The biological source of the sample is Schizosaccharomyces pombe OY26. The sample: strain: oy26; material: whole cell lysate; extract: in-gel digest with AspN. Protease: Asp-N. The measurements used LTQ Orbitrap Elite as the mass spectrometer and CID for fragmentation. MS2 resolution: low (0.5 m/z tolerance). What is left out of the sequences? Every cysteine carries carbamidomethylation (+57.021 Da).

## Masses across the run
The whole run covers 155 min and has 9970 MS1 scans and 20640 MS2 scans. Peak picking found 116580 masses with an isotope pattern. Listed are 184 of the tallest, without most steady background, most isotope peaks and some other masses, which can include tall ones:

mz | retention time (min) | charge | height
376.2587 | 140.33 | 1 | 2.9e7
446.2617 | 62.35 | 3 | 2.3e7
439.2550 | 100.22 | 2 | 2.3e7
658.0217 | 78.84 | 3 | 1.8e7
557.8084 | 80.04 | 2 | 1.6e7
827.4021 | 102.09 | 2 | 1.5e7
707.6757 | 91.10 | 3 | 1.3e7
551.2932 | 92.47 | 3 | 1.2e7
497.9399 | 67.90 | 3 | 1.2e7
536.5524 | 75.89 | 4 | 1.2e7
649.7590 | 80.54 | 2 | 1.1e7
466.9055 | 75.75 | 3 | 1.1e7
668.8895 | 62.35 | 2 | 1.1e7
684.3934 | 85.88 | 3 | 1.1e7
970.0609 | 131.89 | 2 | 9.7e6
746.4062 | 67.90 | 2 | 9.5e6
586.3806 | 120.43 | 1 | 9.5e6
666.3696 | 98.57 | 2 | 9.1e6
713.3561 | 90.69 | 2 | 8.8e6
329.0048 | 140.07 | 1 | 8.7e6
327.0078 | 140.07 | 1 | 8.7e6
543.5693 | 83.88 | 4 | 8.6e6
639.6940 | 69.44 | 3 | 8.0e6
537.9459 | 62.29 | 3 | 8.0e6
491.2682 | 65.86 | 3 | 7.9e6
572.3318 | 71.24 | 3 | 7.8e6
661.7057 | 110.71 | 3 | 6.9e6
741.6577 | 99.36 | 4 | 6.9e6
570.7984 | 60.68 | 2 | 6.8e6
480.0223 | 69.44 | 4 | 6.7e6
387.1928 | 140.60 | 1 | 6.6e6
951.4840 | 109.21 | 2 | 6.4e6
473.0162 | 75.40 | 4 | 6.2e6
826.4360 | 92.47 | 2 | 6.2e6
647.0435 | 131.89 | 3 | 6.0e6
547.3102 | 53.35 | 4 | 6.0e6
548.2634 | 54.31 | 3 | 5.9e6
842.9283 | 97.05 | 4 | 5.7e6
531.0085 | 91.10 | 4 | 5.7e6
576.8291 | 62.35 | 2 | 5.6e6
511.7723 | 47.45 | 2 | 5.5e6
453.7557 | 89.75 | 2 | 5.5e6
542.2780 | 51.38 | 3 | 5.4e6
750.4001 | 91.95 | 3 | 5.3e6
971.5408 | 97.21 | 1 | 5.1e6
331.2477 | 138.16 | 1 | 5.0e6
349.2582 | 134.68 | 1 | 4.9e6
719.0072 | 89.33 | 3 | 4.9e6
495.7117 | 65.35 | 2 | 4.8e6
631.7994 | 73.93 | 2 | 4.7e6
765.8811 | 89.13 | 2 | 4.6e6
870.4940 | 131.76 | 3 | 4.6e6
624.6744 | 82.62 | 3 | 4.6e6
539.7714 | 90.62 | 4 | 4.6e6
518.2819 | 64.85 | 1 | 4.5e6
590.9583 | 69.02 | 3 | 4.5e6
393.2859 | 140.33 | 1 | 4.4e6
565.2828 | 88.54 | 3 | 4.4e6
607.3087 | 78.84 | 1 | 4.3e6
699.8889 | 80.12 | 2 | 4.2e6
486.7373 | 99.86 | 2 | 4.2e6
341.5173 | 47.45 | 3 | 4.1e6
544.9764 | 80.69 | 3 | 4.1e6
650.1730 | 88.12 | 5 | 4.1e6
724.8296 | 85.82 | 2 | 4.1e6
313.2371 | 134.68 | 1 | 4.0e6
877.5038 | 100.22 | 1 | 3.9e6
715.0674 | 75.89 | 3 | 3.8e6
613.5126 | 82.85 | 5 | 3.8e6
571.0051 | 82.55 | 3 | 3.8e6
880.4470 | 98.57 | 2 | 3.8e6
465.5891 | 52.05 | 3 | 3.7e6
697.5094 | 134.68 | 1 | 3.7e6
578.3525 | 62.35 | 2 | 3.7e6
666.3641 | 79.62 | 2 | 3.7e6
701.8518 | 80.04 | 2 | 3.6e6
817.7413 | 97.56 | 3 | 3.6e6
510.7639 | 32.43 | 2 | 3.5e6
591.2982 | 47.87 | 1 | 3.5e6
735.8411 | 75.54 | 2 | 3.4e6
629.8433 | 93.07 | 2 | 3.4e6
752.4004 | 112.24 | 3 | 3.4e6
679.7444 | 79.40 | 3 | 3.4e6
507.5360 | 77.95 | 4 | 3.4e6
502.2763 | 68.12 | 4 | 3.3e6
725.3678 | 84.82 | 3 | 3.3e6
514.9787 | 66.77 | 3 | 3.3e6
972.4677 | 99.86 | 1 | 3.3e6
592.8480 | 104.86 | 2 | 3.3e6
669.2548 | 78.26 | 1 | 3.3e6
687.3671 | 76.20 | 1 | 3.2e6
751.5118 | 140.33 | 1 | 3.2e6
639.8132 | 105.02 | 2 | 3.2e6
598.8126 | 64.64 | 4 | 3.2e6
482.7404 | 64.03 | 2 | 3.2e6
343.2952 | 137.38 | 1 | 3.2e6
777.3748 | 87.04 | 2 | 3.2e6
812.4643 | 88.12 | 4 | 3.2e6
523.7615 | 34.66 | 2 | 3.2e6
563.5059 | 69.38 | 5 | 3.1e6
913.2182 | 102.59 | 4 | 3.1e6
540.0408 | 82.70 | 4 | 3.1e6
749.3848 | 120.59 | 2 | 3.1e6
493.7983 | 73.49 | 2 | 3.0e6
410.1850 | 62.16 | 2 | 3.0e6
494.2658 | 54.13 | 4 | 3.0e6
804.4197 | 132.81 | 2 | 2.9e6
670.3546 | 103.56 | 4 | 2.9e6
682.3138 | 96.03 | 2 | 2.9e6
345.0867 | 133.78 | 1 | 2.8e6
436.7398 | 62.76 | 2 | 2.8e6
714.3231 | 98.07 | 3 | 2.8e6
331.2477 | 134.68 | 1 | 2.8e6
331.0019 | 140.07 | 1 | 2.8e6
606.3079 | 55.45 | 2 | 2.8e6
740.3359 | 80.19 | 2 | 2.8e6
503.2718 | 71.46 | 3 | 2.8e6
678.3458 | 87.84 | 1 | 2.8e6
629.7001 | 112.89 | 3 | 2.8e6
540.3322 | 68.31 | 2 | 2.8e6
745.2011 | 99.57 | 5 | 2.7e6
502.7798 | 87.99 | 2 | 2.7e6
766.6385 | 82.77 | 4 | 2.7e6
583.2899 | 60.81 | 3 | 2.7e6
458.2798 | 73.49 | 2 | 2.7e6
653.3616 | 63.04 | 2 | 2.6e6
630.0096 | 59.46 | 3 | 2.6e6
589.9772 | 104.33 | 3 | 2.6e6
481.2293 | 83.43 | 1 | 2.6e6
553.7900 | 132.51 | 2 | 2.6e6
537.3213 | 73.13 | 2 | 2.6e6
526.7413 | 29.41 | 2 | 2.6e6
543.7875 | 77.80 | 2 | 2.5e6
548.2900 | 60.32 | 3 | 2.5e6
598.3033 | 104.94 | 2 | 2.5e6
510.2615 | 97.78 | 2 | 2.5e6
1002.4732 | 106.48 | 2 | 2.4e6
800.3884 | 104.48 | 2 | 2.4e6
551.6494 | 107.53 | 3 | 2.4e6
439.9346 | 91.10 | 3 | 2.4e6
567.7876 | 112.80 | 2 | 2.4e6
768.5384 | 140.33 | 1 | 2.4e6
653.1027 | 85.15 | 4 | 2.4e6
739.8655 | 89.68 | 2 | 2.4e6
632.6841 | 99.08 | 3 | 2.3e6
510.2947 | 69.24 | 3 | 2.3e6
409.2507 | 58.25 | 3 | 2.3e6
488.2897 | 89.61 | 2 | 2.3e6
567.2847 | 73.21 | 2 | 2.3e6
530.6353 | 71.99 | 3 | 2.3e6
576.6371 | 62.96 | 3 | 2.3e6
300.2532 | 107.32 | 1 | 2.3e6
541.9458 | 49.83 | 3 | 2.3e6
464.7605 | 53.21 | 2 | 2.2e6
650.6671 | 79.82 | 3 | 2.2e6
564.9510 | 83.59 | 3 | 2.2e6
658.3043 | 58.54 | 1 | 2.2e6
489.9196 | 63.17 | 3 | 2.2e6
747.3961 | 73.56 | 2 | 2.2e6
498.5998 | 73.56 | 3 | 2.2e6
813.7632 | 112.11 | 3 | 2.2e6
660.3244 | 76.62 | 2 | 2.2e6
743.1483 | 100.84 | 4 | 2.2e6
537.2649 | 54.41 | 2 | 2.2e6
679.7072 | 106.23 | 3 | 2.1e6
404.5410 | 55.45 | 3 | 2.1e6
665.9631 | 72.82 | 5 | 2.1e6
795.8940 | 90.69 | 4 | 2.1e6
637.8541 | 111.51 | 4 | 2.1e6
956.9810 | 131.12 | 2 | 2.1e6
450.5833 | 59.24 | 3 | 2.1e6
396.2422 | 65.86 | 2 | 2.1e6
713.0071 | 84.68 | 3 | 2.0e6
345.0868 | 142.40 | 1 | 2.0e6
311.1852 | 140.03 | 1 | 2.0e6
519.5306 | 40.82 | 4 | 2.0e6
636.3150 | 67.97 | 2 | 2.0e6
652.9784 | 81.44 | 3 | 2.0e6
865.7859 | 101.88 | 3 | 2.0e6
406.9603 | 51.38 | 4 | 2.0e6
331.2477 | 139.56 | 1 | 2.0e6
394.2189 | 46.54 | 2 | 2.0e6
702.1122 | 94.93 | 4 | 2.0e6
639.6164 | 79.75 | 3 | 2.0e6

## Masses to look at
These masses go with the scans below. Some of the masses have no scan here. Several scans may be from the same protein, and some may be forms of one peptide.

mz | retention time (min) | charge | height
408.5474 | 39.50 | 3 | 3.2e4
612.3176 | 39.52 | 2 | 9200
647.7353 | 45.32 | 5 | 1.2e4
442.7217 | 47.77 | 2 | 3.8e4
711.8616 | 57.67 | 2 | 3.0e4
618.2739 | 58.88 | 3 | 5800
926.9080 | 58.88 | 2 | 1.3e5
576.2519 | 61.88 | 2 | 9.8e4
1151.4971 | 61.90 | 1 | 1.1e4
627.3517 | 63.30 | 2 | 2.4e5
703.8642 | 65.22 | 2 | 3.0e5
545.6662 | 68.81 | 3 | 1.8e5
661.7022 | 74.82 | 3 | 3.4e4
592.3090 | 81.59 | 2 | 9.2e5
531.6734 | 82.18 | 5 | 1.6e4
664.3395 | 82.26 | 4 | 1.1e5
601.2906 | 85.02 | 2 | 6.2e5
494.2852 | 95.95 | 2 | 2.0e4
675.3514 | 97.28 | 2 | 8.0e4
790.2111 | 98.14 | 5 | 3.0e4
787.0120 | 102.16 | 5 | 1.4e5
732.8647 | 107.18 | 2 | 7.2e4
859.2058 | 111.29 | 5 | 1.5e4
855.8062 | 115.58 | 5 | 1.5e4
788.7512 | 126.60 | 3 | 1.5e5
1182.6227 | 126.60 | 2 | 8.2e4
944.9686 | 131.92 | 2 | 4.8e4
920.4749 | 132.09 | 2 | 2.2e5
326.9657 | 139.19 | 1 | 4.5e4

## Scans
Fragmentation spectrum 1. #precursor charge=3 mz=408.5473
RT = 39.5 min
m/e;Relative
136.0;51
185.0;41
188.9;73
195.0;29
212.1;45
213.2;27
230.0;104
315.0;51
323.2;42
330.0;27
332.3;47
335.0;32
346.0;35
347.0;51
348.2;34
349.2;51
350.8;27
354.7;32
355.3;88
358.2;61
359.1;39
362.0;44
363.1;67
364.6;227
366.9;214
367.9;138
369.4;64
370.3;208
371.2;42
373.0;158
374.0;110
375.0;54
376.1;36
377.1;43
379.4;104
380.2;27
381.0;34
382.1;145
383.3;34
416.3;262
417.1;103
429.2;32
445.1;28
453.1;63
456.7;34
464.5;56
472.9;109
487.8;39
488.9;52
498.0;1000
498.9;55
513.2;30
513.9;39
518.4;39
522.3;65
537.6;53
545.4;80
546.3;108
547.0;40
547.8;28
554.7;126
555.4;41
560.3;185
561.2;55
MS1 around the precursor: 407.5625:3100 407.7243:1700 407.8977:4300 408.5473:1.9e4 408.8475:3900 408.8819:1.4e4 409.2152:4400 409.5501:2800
Likeliest peptide: DNYVWKRRS 99%
Fragment ions: 136.0 Imm-Y, 230.0 b2, 366.9 y5(2+), 370.3 y8(3+), 416.3 y6(2+), 472.9 b7-H2O(2+), 498.0 y7(2+), 546.3 y4, 554.7 y8(2+), 560.3 b8(2+)

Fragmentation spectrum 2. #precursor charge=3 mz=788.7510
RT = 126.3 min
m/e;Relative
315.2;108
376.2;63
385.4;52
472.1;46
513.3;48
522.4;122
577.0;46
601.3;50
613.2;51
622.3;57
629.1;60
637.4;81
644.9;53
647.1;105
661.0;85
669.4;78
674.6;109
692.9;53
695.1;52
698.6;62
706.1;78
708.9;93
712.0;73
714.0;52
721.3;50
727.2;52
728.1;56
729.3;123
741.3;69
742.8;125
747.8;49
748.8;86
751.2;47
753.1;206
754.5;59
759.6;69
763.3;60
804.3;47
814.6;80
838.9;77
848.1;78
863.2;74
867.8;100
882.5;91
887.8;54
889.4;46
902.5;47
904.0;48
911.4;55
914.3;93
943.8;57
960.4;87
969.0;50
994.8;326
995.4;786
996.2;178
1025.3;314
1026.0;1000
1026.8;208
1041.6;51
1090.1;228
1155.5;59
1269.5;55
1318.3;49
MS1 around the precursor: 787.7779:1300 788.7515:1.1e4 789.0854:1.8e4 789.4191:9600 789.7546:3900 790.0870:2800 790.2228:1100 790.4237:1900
Likeliest peptide: DFIPPVLPPVEIYDPEDIKPA 90%
Fragment ions: 315.2 y3, 376.2 b3, 385.4 y7(2+), 669.4 b6, 695.1 y12(2+), 969.0 b17(2+), 995.4 y18(2+), 1026.0 b18(2+)

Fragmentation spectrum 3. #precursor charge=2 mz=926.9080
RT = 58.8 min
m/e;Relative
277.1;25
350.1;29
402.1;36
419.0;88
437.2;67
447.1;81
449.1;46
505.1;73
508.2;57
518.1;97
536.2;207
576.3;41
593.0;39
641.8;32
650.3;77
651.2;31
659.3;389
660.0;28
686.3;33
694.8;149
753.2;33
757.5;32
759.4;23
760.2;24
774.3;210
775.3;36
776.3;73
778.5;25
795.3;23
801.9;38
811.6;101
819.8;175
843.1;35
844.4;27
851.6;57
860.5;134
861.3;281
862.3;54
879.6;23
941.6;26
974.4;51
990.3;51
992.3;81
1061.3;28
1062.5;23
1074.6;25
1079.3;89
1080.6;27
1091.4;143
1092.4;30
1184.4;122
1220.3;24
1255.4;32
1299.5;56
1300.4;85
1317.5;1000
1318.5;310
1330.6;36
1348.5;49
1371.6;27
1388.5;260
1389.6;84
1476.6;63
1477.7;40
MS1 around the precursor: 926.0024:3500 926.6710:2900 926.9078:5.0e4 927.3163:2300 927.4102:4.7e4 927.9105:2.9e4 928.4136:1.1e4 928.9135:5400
Likeliest peptide: DVSYAPETESPTAKNED 99%
Fragment ions: 437.2 a4, 447.1 b4-H2O, 505.1 y4, 508.2 a5, 518.1 b5-H2O, 536.2 b5, 576.3 y5, 659.3 y12(2+) or y6-H2O, 694.8 y13(2+), 774.3 y7, 775.3 y7 iso1, 776.3 y14(2+), 819.8 y15(2+), 844.4 y8-NH3, 860.5 b16(2+) or y16-H2O(2+), 861.3 y8, 862.3 y8 iso1, 974.4 b9-H2O, 990.3 y9, 992.3 b9, 1061.3 b10-H2O, 1079.3 b10, 1091.4 y10, 1092.4 y10 iso1, 1299.5 y12-H2O, 1300.4 y12-NH3, 1317.5 y12, 1318.5 y12 iso1, 1330.6 b13-H2O, 1348.5 b13, 1371.6 y13-NH3, 1388.5 y13, 1389.6 y13 iso1, 1476.6 b14, 1477.7 b14 iso1

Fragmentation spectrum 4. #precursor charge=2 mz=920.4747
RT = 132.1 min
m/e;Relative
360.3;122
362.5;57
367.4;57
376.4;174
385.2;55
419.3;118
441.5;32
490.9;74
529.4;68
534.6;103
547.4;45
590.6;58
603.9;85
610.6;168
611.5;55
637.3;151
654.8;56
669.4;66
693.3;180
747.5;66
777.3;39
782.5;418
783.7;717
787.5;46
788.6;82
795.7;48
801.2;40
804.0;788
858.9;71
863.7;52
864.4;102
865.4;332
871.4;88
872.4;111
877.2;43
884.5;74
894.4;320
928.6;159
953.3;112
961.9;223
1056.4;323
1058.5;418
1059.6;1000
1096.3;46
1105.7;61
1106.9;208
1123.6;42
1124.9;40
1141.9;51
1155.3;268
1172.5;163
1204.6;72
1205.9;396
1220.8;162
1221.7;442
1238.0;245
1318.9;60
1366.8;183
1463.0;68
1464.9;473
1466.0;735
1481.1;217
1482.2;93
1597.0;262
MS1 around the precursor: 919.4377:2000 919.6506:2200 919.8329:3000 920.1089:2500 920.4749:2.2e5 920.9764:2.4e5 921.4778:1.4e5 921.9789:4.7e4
Likeliest peptide: DFIPPVLPPVEIYDPE 90%
Fragment ions: 360.3 y3, 376.4 b3, 669.4 b6, 747.5 y6-H2O, 782.5 b7, 864.4 y7, 961.9 y8, 1058.5 y9, 1463.0 b13-H2O, 1464.9 y13, 1481.1 b13, 1482.2 b13 iso1

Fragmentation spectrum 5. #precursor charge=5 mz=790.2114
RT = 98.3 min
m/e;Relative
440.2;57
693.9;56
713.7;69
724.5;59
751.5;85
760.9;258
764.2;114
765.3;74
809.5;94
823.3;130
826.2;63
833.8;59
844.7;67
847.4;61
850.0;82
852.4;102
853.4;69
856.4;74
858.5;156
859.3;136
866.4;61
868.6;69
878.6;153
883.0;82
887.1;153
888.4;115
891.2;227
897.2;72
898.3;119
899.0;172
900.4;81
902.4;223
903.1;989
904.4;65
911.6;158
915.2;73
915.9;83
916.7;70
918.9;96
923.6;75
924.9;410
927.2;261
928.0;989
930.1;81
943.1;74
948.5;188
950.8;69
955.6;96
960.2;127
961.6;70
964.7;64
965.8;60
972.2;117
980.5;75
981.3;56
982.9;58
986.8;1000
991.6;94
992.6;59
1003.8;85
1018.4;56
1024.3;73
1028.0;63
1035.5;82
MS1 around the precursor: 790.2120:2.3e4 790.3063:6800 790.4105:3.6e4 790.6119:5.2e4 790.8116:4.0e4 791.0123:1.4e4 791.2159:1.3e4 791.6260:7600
Likeliest peptide: [+42.0106]-AQVGRPNILNATDEDIKQLLAANCHIGSKNLEVRM[+15.9949] 90%
Fragment ions: 858.5 y15(2+), 878.6 b8, 888.4 y7-NH3, 924.9 y24(3+), 991.6 b9, 1003.8 b18(2+), 1035.5 y18(2+)

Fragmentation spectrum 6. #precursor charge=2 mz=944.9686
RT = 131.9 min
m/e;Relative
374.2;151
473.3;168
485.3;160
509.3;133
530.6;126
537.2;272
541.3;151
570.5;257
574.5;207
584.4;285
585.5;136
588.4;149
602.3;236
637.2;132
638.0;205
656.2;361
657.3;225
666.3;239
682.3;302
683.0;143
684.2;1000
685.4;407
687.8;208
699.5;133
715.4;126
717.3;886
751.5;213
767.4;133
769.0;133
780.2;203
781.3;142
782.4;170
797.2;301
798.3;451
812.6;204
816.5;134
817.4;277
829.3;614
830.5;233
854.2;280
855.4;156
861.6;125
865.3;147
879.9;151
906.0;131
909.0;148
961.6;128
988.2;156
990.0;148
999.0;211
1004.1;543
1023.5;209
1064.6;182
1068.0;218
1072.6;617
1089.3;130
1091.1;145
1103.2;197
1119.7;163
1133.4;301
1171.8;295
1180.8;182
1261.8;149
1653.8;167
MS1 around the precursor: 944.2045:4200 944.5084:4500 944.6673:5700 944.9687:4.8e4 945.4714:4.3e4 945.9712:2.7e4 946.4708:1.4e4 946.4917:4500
Likeliest peptide: no confident match

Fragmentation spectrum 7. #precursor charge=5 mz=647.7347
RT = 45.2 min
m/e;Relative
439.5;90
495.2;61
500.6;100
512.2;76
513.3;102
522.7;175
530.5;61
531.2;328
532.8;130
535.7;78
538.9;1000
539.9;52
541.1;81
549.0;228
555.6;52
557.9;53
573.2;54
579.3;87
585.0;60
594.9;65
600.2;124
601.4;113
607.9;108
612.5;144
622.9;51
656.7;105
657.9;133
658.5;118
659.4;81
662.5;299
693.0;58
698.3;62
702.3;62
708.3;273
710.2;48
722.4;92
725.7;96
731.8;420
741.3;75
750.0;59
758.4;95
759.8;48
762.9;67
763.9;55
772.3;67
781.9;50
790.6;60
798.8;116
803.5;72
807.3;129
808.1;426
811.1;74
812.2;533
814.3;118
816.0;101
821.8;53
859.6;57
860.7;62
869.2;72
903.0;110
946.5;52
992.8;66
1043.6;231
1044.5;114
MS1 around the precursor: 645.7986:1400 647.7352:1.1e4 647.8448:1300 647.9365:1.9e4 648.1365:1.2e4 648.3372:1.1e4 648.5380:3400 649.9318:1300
Likeliest peptide: DTSRGVRKSKAGAPSDPSSVHAPSSLEKPAGTG 90%
Fragment ions: 538.9 b16(3+), 600.2 b18(3+), 657.9 b13(2+), 731.8 b22(3+), 762.9 y16(2+), 946.5 y10, 1043.6 y11, 1044.5 y11 iso1

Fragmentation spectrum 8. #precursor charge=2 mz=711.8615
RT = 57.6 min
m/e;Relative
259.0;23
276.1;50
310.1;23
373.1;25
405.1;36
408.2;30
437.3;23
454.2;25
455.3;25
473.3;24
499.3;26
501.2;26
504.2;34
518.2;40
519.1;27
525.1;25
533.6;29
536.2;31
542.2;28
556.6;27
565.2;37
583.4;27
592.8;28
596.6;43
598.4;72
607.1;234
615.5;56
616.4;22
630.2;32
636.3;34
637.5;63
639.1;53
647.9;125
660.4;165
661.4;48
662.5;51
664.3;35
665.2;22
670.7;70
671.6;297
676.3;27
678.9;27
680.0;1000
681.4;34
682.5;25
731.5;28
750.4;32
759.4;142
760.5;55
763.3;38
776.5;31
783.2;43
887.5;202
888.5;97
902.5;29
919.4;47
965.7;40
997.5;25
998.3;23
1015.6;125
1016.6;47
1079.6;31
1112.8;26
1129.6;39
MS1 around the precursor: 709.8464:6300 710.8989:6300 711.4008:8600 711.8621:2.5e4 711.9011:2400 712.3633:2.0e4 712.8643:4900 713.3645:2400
Likeliest peptide: [+42.0106]-SFQVRVKQNM[+15.9949]Q 99%
Fragment ions: 259.0 b2-H2O, 276.1 y2-H2O, 405.1 b3, 408.2 y3, 504.2 b4, 518.2 y4-H2O, 536.2 y4, 660.4 b5, 661.4 b5 iso1, 664.3 y5, 759.4 b6, 760.5 b6 iso1, 763.3 y6, 887.5 b7, 888.5 b7 iso1, 902.5 y7-NH3, 919.4 y7, 997.5 b8-H2O, 1015.6 b8, 1016.6 b8 iso1

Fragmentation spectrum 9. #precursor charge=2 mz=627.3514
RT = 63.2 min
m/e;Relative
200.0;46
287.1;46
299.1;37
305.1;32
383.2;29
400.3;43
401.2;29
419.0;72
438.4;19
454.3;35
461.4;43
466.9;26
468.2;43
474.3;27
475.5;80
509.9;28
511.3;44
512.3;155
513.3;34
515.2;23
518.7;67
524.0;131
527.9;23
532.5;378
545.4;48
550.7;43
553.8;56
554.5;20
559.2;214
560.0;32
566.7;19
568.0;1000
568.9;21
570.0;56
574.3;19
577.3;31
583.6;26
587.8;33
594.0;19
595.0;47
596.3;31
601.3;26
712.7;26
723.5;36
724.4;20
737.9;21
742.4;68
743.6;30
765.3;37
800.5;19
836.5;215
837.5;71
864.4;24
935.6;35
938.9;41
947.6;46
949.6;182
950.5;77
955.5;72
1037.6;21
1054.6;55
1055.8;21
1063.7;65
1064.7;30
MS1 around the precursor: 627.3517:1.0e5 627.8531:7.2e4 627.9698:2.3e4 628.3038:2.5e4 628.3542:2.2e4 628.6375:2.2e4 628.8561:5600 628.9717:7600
Likeliest peptide: AQVGRPNILNAT 99%
Fragment ions: 200.0 b2, 287.1 y3-H2O, 299.1 b3, 305.1 y3, 400.3 y4-H2O, 475.5 b9(2+), 512.3 b5, 532.5 b10(2+), 568.0 b11(2+), 723.5 b7, 742.4 y7, 743.6 y7 iso1, 836.5 b8, 837.5 b8 iso1, 949.6 b9, 950.5 b9 iso1, 955.5 y9, 1037.6 y10-NH3, 1054.6 y10, 1063.7 b10, 1064.7 b10 iso1

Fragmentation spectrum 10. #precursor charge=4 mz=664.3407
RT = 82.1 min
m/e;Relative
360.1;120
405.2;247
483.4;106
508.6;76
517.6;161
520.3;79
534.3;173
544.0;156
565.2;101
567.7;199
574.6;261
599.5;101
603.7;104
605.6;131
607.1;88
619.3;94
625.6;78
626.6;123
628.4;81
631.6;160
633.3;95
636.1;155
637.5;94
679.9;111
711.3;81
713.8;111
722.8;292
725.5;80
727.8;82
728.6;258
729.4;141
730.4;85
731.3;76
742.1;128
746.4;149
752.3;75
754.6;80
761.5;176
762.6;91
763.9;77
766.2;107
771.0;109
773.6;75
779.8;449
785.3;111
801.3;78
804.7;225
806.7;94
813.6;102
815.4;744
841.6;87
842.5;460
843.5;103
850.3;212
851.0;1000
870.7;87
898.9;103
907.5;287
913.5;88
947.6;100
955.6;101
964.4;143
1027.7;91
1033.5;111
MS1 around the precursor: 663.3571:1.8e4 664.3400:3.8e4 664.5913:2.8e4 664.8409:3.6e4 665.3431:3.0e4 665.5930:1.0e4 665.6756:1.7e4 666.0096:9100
Likeliest peptide: DEDIKQLLAANCHIGSKNLEVRM 99%
Fragment ions: 360.1 b3, 405.2 y3, 520.3 y13(3+), 534.3 y4, 761.5 y6, 762.6 y6 iso1, 779.8 y13(2+), 815.4 y14(2+), 842.5 b7, 843.5 b7 iso1, 947.6 b17(2+), 955.6 b8, 1027.7 y18(2+), 1033.5 y9

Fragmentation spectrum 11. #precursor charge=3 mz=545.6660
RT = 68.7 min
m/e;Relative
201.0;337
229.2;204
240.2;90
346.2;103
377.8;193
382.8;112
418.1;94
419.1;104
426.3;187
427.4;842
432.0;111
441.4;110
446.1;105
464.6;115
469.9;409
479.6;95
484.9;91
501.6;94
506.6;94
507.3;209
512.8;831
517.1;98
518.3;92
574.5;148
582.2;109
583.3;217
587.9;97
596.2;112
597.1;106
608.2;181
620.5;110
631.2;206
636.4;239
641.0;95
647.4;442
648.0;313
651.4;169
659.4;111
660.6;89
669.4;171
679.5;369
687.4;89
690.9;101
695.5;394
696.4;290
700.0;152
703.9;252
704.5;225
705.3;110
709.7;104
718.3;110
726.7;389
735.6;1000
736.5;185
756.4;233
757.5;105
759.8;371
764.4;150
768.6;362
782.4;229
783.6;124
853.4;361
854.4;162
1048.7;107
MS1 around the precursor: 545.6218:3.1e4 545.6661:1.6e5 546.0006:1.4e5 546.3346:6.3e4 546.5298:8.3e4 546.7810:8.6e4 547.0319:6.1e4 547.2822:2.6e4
Likeliest peptide: DIIKAKLPPNVAEKV 99%
Fragment ions: 201.0 a2, 427.4 y8(2+), 446.1 y4, 469.9 y13(3+), 583.3 y11(2+), 647.4 y12(2+), 659.4 y6, 669.4 b6, 695.5 b13(2+), 703.9 y13(2+), 756.4 y7, 757.5 y7 iso1, 759.8 b14(2+), 782.4 b7, 783.6 b7 iso1, 853.4 y8, 854.4 y8 iso1

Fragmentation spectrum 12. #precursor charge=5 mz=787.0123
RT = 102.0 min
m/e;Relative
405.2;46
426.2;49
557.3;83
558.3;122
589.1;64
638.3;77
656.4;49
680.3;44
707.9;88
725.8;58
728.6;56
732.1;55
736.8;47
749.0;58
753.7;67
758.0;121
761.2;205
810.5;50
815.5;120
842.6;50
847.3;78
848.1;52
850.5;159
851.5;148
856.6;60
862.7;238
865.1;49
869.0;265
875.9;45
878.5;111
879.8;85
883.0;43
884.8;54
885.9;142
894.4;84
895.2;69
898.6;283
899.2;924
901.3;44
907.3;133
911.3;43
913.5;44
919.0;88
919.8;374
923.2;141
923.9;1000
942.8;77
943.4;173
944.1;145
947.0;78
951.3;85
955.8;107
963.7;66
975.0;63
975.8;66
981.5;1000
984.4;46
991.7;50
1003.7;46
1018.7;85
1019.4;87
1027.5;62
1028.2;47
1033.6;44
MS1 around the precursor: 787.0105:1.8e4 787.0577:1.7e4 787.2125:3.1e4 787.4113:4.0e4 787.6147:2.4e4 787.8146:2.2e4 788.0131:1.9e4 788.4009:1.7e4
Relative to scan 5, this peptide measures about 16.00 Da lighter. The peaks in common include that scan's b8, b9 and b18(2+). Shifted by that mass, divided by the ion's charge: that scan's y18(2+) to 1027.5.
Likeliest peptide: [+42.0106]-AQVGRPNILNATDEDIKQLLAANCHIGSKNLEVRM 90%
Fragment ions: 405.2 y3, 761.2 y6 or b14(2+), 850.5 y15(2+) or a8, 878.5 b8, 907.3 y16(2+), 991.7 b9, 1003.7 b18(2+), 1018.7 y27(3+) or y18-H2O(2+), 1027.5 y18(2+), 1033.6 y9

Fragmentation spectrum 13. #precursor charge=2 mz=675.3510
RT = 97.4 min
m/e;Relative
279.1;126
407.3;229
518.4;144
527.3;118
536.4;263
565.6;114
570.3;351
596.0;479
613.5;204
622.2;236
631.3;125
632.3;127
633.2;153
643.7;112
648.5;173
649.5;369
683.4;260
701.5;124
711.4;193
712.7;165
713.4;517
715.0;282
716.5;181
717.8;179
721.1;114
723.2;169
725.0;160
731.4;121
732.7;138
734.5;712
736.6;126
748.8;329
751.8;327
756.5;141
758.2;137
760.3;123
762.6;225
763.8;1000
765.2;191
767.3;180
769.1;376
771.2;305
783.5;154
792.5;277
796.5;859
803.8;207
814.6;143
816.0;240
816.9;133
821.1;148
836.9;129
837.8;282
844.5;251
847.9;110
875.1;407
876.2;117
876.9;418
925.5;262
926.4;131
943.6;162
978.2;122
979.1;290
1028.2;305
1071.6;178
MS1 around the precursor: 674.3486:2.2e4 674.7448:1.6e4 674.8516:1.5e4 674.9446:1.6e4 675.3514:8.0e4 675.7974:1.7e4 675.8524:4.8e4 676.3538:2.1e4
Likeliest peptide: EESNQILEKFL 99%
Fragment ions: 279.1 y2, 407.3 y3, 518.4 y4-H2O, 536.4 y4, 570.3 b5-H2O, 649.5 y5, 683.4 b6-H2O, 701.5 b6, 762.6 y6, 796.5 b7-H2O, 814.6 b7, 925.5 b8-H2O, 943.6 b8, 1071.6 b9

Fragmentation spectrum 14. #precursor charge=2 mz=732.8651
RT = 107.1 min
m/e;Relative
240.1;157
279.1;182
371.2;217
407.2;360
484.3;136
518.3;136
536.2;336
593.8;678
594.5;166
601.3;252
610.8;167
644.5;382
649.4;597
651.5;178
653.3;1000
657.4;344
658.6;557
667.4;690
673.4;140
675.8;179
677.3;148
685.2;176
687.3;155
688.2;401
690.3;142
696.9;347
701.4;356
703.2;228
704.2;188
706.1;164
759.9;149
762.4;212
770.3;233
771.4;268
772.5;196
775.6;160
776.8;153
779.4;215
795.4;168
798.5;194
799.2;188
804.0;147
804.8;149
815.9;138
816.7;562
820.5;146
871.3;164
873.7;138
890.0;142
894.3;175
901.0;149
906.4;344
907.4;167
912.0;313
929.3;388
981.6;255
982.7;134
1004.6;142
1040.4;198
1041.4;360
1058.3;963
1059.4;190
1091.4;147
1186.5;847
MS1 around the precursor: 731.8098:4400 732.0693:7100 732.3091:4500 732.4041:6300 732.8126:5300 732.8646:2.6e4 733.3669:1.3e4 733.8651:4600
Against scan 13, this peptide measures about 115.03 Da heavier. The peaks in common include scan 13's y2, y3, y4, y5 and y6. Moved by the same mass: that scan's b7 to 929.3 (b8 here), b8 to 1058.3 (b9 here), b9 to 1186.5 (b10 here).
Likeliest peptide: DEESNQILEKFL 99%
Fragment ions: 279.1 y2, 407.2 y3, 518.3 y4-H2O, 536.2 y4, 593.8 b10(2+), 610.8 y10(2+), 649.4 y5, 667.4 b11(2+), 685.2 b6-H2O, 703.2 b6, 762.4 y6, 929.3 b8, 1004.6 y8, 1040.4 b9-H2O, 1041.4 b9-NH3, 1058.3 b9, 1059.4 b9 iso1, 1186.5 b10

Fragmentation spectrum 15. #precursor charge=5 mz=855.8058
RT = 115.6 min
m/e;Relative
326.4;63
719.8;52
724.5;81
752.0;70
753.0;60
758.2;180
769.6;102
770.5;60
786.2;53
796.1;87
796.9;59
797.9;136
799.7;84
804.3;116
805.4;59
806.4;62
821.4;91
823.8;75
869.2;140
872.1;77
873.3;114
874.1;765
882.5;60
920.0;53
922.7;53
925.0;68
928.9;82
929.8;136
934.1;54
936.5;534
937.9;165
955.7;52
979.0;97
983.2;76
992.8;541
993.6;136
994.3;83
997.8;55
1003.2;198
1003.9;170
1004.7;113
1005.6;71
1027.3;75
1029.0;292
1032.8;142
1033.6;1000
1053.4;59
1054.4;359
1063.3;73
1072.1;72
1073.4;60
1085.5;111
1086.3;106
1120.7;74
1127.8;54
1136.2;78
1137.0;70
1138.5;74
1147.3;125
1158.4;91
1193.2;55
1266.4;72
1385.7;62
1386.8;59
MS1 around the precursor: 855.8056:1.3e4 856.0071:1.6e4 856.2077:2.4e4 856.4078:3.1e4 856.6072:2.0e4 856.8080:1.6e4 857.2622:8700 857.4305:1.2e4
Likeliest peptide: DDDHPSHFGPLYGVGFELWTMQPNIRFSNIYVGHSIE 90%
Fragment ions: 719.8 b13(2+), 769.6 b14(2+), 797.9 b15(2+), 804.3 y7 or b7, 992.8 b18(2+), 1003.2 y17(2+), 1085.5 b19(2+), 1136.2 b20(2+)

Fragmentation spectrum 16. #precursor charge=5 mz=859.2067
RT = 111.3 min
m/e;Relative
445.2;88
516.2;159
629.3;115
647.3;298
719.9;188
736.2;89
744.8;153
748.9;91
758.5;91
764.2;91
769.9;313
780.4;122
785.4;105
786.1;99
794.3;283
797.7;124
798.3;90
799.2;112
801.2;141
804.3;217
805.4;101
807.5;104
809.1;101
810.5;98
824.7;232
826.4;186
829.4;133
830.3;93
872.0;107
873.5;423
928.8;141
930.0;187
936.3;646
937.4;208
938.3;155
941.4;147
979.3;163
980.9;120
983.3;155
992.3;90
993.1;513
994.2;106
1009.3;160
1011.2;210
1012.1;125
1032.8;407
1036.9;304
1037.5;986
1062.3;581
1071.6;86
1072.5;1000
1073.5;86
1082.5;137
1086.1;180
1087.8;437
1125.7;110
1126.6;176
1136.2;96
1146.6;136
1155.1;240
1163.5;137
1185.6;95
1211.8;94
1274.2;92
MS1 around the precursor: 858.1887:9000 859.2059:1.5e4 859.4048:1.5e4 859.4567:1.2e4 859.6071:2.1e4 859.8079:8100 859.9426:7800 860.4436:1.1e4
Likeliest peptide: DDDHPSHFGPLYGVGFELWTM[+15.9949]QPNIRFSNIYVGHSIE with an M+1 precursor 85% / another sequence or form 15%
Fragment ions: 719.9 b13(2+), 804.3 y7 or b7, 873.5 y15(2+), 936.3 b17(2+), 1011.2 y17(2+), 1087.8 b28(3+), 1136.2 b20(2+), 1163.5 y30(3+) or b30(3+)

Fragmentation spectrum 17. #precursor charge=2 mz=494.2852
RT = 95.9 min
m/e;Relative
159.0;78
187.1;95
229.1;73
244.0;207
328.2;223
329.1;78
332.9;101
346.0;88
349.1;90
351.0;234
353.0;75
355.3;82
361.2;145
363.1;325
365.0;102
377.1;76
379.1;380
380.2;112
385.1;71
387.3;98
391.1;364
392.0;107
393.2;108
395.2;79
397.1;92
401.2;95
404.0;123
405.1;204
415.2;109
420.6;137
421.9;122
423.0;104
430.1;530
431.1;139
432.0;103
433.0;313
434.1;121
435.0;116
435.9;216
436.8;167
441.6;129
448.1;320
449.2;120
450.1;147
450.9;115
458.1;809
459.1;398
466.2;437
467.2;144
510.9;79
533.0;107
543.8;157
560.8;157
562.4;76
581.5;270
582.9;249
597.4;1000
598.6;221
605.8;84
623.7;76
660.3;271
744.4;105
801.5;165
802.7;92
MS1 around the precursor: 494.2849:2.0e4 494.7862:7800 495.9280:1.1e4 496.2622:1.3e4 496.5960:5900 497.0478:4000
Likeliest peptide: DAGFLRPLV 99%
Fragment ions: 159.0 a2, 187.1 b2, 244.0 b3, 328.2 y3, 391.1 b4, 392.0 b4 iso1, 401.2 y7(2+), 597.4 y5, 660.3 b6, 744.4 y6, 801.5 y7, 802.7 y7 iso1

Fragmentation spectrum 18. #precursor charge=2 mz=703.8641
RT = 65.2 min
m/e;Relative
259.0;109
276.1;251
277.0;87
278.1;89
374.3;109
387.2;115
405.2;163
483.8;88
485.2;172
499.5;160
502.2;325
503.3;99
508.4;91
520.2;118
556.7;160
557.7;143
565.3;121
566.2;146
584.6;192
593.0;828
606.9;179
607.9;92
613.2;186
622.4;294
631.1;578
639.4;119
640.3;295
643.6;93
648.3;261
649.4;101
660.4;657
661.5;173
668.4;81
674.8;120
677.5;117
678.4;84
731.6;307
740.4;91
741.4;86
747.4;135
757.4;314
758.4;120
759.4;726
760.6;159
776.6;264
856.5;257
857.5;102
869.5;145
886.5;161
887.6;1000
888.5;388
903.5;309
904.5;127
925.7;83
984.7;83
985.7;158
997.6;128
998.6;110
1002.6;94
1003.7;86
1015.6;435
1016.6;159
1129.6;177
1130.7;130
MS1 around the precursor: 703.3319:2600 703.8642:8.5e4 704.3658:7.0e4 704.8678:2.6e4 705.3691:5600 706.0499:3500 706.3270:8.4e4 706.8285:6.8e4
Compared with scan 8, this peptide measures about 15.99 Da lighter. Recurring here: scan 8's b3, b5, b6, b7 and b8. Moved by the same mass: scan 8's y4 to 520.2, y5 to 648.3, y6 to 747.4, y7 to 903.5.
Likeliest peptide: [+42.0106]-SFQVRVKQNMQ 99%
Fragment ions: 259.0 b2-H2O, 278.1 y2, 374.3 y6(2+) or y3-H2O, 387.2 b3-H2O, 405.2 b3, 502.2 y4-H2O, 503.3 y4-H2O iso1, 520.2 y4, 631.1 b10(2+), 639.4 y10(2+), 648.3 y5, 649.4 y5 iso1, 660.4 b5, 661.5 b5 iso1, 747.4 y6, 759.4 b6, 760.6 b6 iso1, 869.5 b7-H2O, 886.5 y7-NH3, 887.6 b7, 888.5 b7 iso1, 903.5 y7, 904.5 y7 iso1, 997.6 b8-H2O, 1002.6 y8, 1015.6 b8, 1016.6 b8 iso1, 1129.6 b9

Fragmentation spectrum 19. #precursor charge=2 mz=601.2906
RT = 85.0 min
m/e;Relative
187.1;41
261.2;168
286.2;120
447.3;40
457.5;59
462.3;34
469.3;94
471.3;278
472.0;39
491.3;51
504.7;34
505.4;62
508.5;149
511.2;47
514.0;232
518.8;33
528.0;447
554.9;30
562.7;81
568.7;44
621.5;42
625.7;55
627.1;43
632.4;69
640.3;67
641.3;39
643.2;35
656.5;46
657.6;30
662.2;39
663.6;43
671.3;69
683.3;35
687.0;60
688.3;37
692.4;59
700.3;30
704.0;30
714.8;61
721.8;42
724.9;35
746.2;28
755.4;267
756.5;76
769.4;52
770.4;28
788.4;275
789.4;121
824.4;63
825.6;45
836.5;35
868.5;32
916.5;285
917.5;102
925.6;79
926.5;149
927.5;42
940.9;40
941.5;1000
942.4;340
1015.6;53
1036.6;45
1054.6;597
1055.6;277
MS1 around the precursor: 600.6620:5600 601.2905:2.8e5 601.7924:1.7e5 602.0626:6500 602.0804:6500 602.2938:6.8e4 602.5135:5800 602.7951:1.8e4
Likeliest peptide: DAVKPEDWLE 99%
Fragment ions: 187.1 b2, 261.2 y2, 286.2 b3, 447.3 y3, 471.3 b8(2+), 508.5 y8(2+), 528.0 b9(2+), 640.3 b6, 755.4 b7, 756.5 b7 iso1, 788.4 y6, 789.4 y6 iso1, 916.5 y7, 917.5 y7 iso1, 941.5 b8, 942.4 b8 iso1, 1015.6 y8, 1036.6 b9-H2O, 1054.6 b9, 1055.6 b9 iso1

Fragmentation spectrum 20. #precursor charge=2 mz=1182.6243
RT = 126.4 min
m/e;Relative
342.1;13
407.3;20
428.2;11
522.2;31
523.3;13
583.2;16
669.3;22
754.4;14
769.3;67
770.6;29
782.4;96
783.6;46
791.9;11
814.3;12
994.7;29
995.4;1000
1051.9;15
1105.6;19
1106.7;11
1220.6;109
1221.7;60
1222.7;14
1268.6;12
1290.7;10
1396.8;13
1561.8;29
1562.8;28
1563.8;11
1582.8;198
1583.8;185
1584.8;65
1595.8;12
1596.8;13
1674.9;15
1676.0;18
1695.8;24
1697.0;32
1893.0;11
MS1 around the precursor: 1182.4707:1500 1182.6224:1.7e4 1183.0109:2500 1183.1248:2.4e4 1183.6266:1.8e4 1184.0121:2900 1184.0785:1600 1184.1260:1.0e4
Compared with scan 4, the neutral mass is about 524.30 Da heavier. Recurring here: scan 4's b6 and b7. Shifted by that mass: that scan's y9 to 1582.8 (y14 here).
Likeliest peptide: DFIPPVLPPVEIYDPEDIKPA 90%
Fragment ions: 428.2 y4, 669.3 b6, 769.3 y7, 782.4 b7, 995.4 y18(2+), 1582.8 y14, 1583.8 y14 iso1, 1595.8 b14, 1596.8 b14 iso1, 1695.8 y15

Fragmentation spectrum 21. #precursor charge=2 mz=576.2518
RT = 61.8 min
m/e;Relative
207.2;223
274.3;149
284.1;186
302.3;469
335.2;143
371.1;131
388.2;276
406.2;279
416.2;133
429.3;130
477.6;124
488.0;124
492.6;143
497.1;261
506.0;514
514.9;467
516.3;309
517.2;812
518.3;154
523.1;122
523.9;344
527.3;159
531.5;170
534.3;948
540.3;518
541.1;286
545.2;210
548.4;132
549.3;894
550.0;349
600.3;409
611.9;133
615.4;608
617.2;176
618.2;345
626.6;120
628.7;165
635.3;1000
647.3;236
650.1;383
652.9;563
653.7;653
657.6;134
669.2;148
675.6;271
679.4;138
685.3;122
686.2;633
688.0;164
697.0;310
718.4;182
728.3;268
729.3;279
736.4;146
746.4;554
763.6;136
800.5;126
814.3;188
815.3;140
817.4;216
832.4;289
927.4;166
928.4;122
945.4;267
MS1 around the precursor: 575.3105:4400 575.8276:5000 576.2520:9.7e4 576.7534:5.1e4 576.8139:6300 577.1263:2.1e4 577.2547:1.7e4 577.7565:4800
Likeliest peptide: DWNTTGAAQTS 99%
Fragment ions: 207.2 y2, 284.1 b2-H2O, 302.3 b2, 335.2 y3, 388.2 a3 or y4-H2O, 406.2 y4, 416.2 b3, 517.2 b4, 518.3 b4 iso1, 534.3 y6, 600.3 b5-H2O, 618.2 b5, 635.3 y7, 647.3 a6, 718.4 y8-H2O or a7, 728.3 b7-H2O, 729.3 b7-NH3, 736.4 y8, 746.4 b7, 817.4 b8, 832.4 y9-H2O, 927.4 b9-H2O, 945.4 b9

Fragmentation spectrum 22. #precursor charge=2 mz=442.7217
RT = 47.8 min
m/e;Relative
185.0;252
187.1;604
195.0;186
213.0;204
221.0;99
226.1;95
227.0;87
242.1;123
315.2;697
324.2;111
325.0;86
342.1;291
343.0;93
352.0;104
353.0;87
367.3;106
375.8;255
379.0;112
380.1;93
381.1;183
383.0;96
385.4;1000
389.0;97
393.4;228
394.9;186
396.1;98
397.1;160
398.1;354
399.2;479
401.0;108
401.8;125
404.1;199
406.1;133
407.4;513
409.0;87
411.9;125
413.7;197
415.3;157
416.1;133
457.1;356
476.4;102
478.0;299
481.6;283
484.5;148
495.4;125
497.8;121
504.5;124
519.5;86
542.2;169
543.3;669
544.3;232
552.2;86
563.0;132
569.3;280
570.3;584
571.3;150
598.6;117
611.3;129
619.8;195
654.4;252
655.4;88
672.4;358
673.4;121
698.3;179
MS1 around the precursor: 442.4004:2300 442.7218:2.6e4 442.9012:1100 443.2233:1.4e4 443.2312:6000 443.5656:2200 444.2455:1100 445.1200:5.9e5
Likeliest peptide: DPEDIKPA 99%
Fragment ions: 185.0 a2, 187.1 y2, 195.0 b2-H2O, 213.0 b2, 315.2 y3, 324.2 b3-H2O, 342.1 b3, 385.4 y7(2+), 398.1 b7(2+), 457.1 b4, 543.3 y5, 544.3 y5 iso1, 552.2 b5-H2O, 570.3 b5, 571.3 b5 iso1, 672.4 y6, 673.4 y6 iso1, 698.3 b6

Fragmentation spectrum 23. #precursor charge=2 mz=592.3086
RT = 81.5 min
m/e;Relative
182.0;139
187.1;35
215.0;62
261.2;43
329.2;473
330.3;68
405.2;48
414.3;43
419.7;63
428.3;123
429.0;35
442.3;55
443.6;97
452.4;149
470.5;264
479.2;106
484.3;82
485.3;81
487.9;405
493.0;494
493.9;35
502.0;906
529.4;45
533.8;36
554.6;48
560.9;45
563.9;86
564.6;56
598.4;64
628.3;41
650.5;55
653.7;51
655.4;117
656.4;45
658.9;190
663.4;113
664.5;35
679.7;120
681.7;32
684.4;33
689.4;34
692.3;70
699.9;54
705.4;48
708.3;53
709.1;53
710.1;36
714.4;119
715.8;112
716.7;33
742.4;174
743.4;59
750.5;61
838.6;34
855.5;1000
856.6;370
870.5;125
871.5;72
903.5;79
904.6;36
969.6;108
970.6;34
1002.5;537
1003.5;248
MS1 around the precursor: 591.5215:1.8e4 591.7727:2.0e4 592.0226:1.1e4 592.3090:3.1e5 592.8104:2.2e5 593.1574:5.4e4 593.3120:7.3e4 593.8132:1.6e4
Likeliest peptide: DVVRQGSLFY 99%
Fragment ions: 182.0 y1, 215.0 b2, 329.2 y2, 428.3 b8(2+), 442.3 y3, 452.4 b4-H2O, 470.5 b4, 502.0 b9(2+), 529.4 y4, 598.4 b5, 655.4 b6, 656.4 b6 iso1, 714.4 y6, 742.4 b7, 743.4 b7 iso1, 838.6 b8-NH3, 855.5 b8, 856.6 b8 iso1, 870.5 y7, 871.5 y7 iso1, 969.6 y8, 970.6 y8 iso1, 1002.5 b9, 1003.5 b9 iso1

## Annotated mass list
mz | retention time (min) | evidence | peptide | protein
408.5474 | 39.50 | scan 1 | DNYVWKRRS | rps001
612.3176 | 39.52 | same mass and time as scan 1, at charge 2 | DNYVWKRRS | rps001
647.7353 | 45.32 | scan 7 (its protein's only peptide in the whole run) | DTSRGVRKSKAGAPSDPSSVHAPSSLEKPAGTG | def1 (rests on one peptide)
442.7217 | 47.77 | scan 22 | DPEDIKPA | cal1
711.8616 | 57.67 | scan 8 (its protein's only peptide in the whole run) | [+42.0106]-SFQVRVKQNM[+15.9949]Q | yop1 (rests on one peptide)
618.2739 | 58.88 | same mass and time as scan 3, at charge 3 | DVSYAPETESPTAKNED | cal1
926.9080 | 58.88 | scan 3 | DVSYAPETESPTAKNED | cal1
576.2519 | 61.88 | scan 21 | DWNTTGAAQTS | rps001
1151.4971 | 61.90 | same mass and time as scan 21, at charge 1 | DWNTTGAAQTS | rps001
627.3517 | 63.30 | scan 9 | AQVGRPNILNAT | rps001
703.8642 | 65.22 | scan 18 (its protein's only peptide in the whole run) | [+42.0106]-SFQVRVKQNMQ | yop1 (rests on one peptide)
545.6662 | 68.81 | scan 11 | DIIKAKLPPNVAEKV | cal1
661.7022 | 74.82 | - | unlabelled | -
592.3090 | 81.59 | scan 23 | DVVRQGSLFY | cal1
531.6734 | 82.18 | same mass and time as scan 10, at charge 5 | DEDIKQLLAANCHIGSKNLEVRM | rps001
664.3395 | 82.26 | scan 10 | DEDIKQLLAANCHIGSKNLEVRM | rps001
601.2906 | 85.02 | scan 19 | DAVKPEDWLE | cal1
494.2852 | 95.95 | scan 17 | DAGFLRPLV | vac8
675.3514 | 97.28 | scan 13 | EESNQILEKFL | cal1
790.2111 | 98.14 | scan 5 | [+42.0106]-AQVGRPNILNATDEDIKQLLAANCHIGSKNLEVRM[+15.9949] | rps001
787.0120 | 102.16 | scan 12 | [+42.0106]-AQVGRPNILNATDEDIKQLLAANCHIGSKNLEVRM | rps001
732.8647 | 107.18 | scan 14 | DEESNQILEKFL | cal1
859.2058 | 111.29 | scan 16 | DDDHPSHFGPLYGVGFELWTM[+15.9949]QPNIRFSNIYVGHSIE with an M+1 precursor | cal1
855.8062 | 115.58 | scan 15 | DDDHPSHFGPLYGVGFELWTMQPNIRFSNIYVGHSIE | cal1
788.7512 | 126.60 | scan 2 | DFIPPVLPPVEIYDPEDIKPA | cal1
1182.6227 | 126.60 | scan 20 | DFIPPVLPPVEIYDPEDIKPA | cal1
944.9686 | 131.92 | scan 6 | unlabelled | -
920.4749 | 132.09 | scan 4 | DFIPPVLPPVEIYDPE | cal1
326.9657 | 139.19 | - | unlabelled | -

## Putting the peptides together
- Scans 1, 5, 9, 10, 12 and 21: 5 peptides of Small ribosomal subunit protein uS2A (rps001, Q9Y7L8). These scans cover residues 2-45 and 273-283 of its 292 residues.
- Scans 2, 3, 4, 11, 13, 14, 15, 16, 19, 20, 22 and 23: 10 peptides of Calnexin homolog (cal1, P36581). These scans cover residues 221-251, 282-291, 375-411, 446-457, 461-475 and 544-560 of its 560 residues.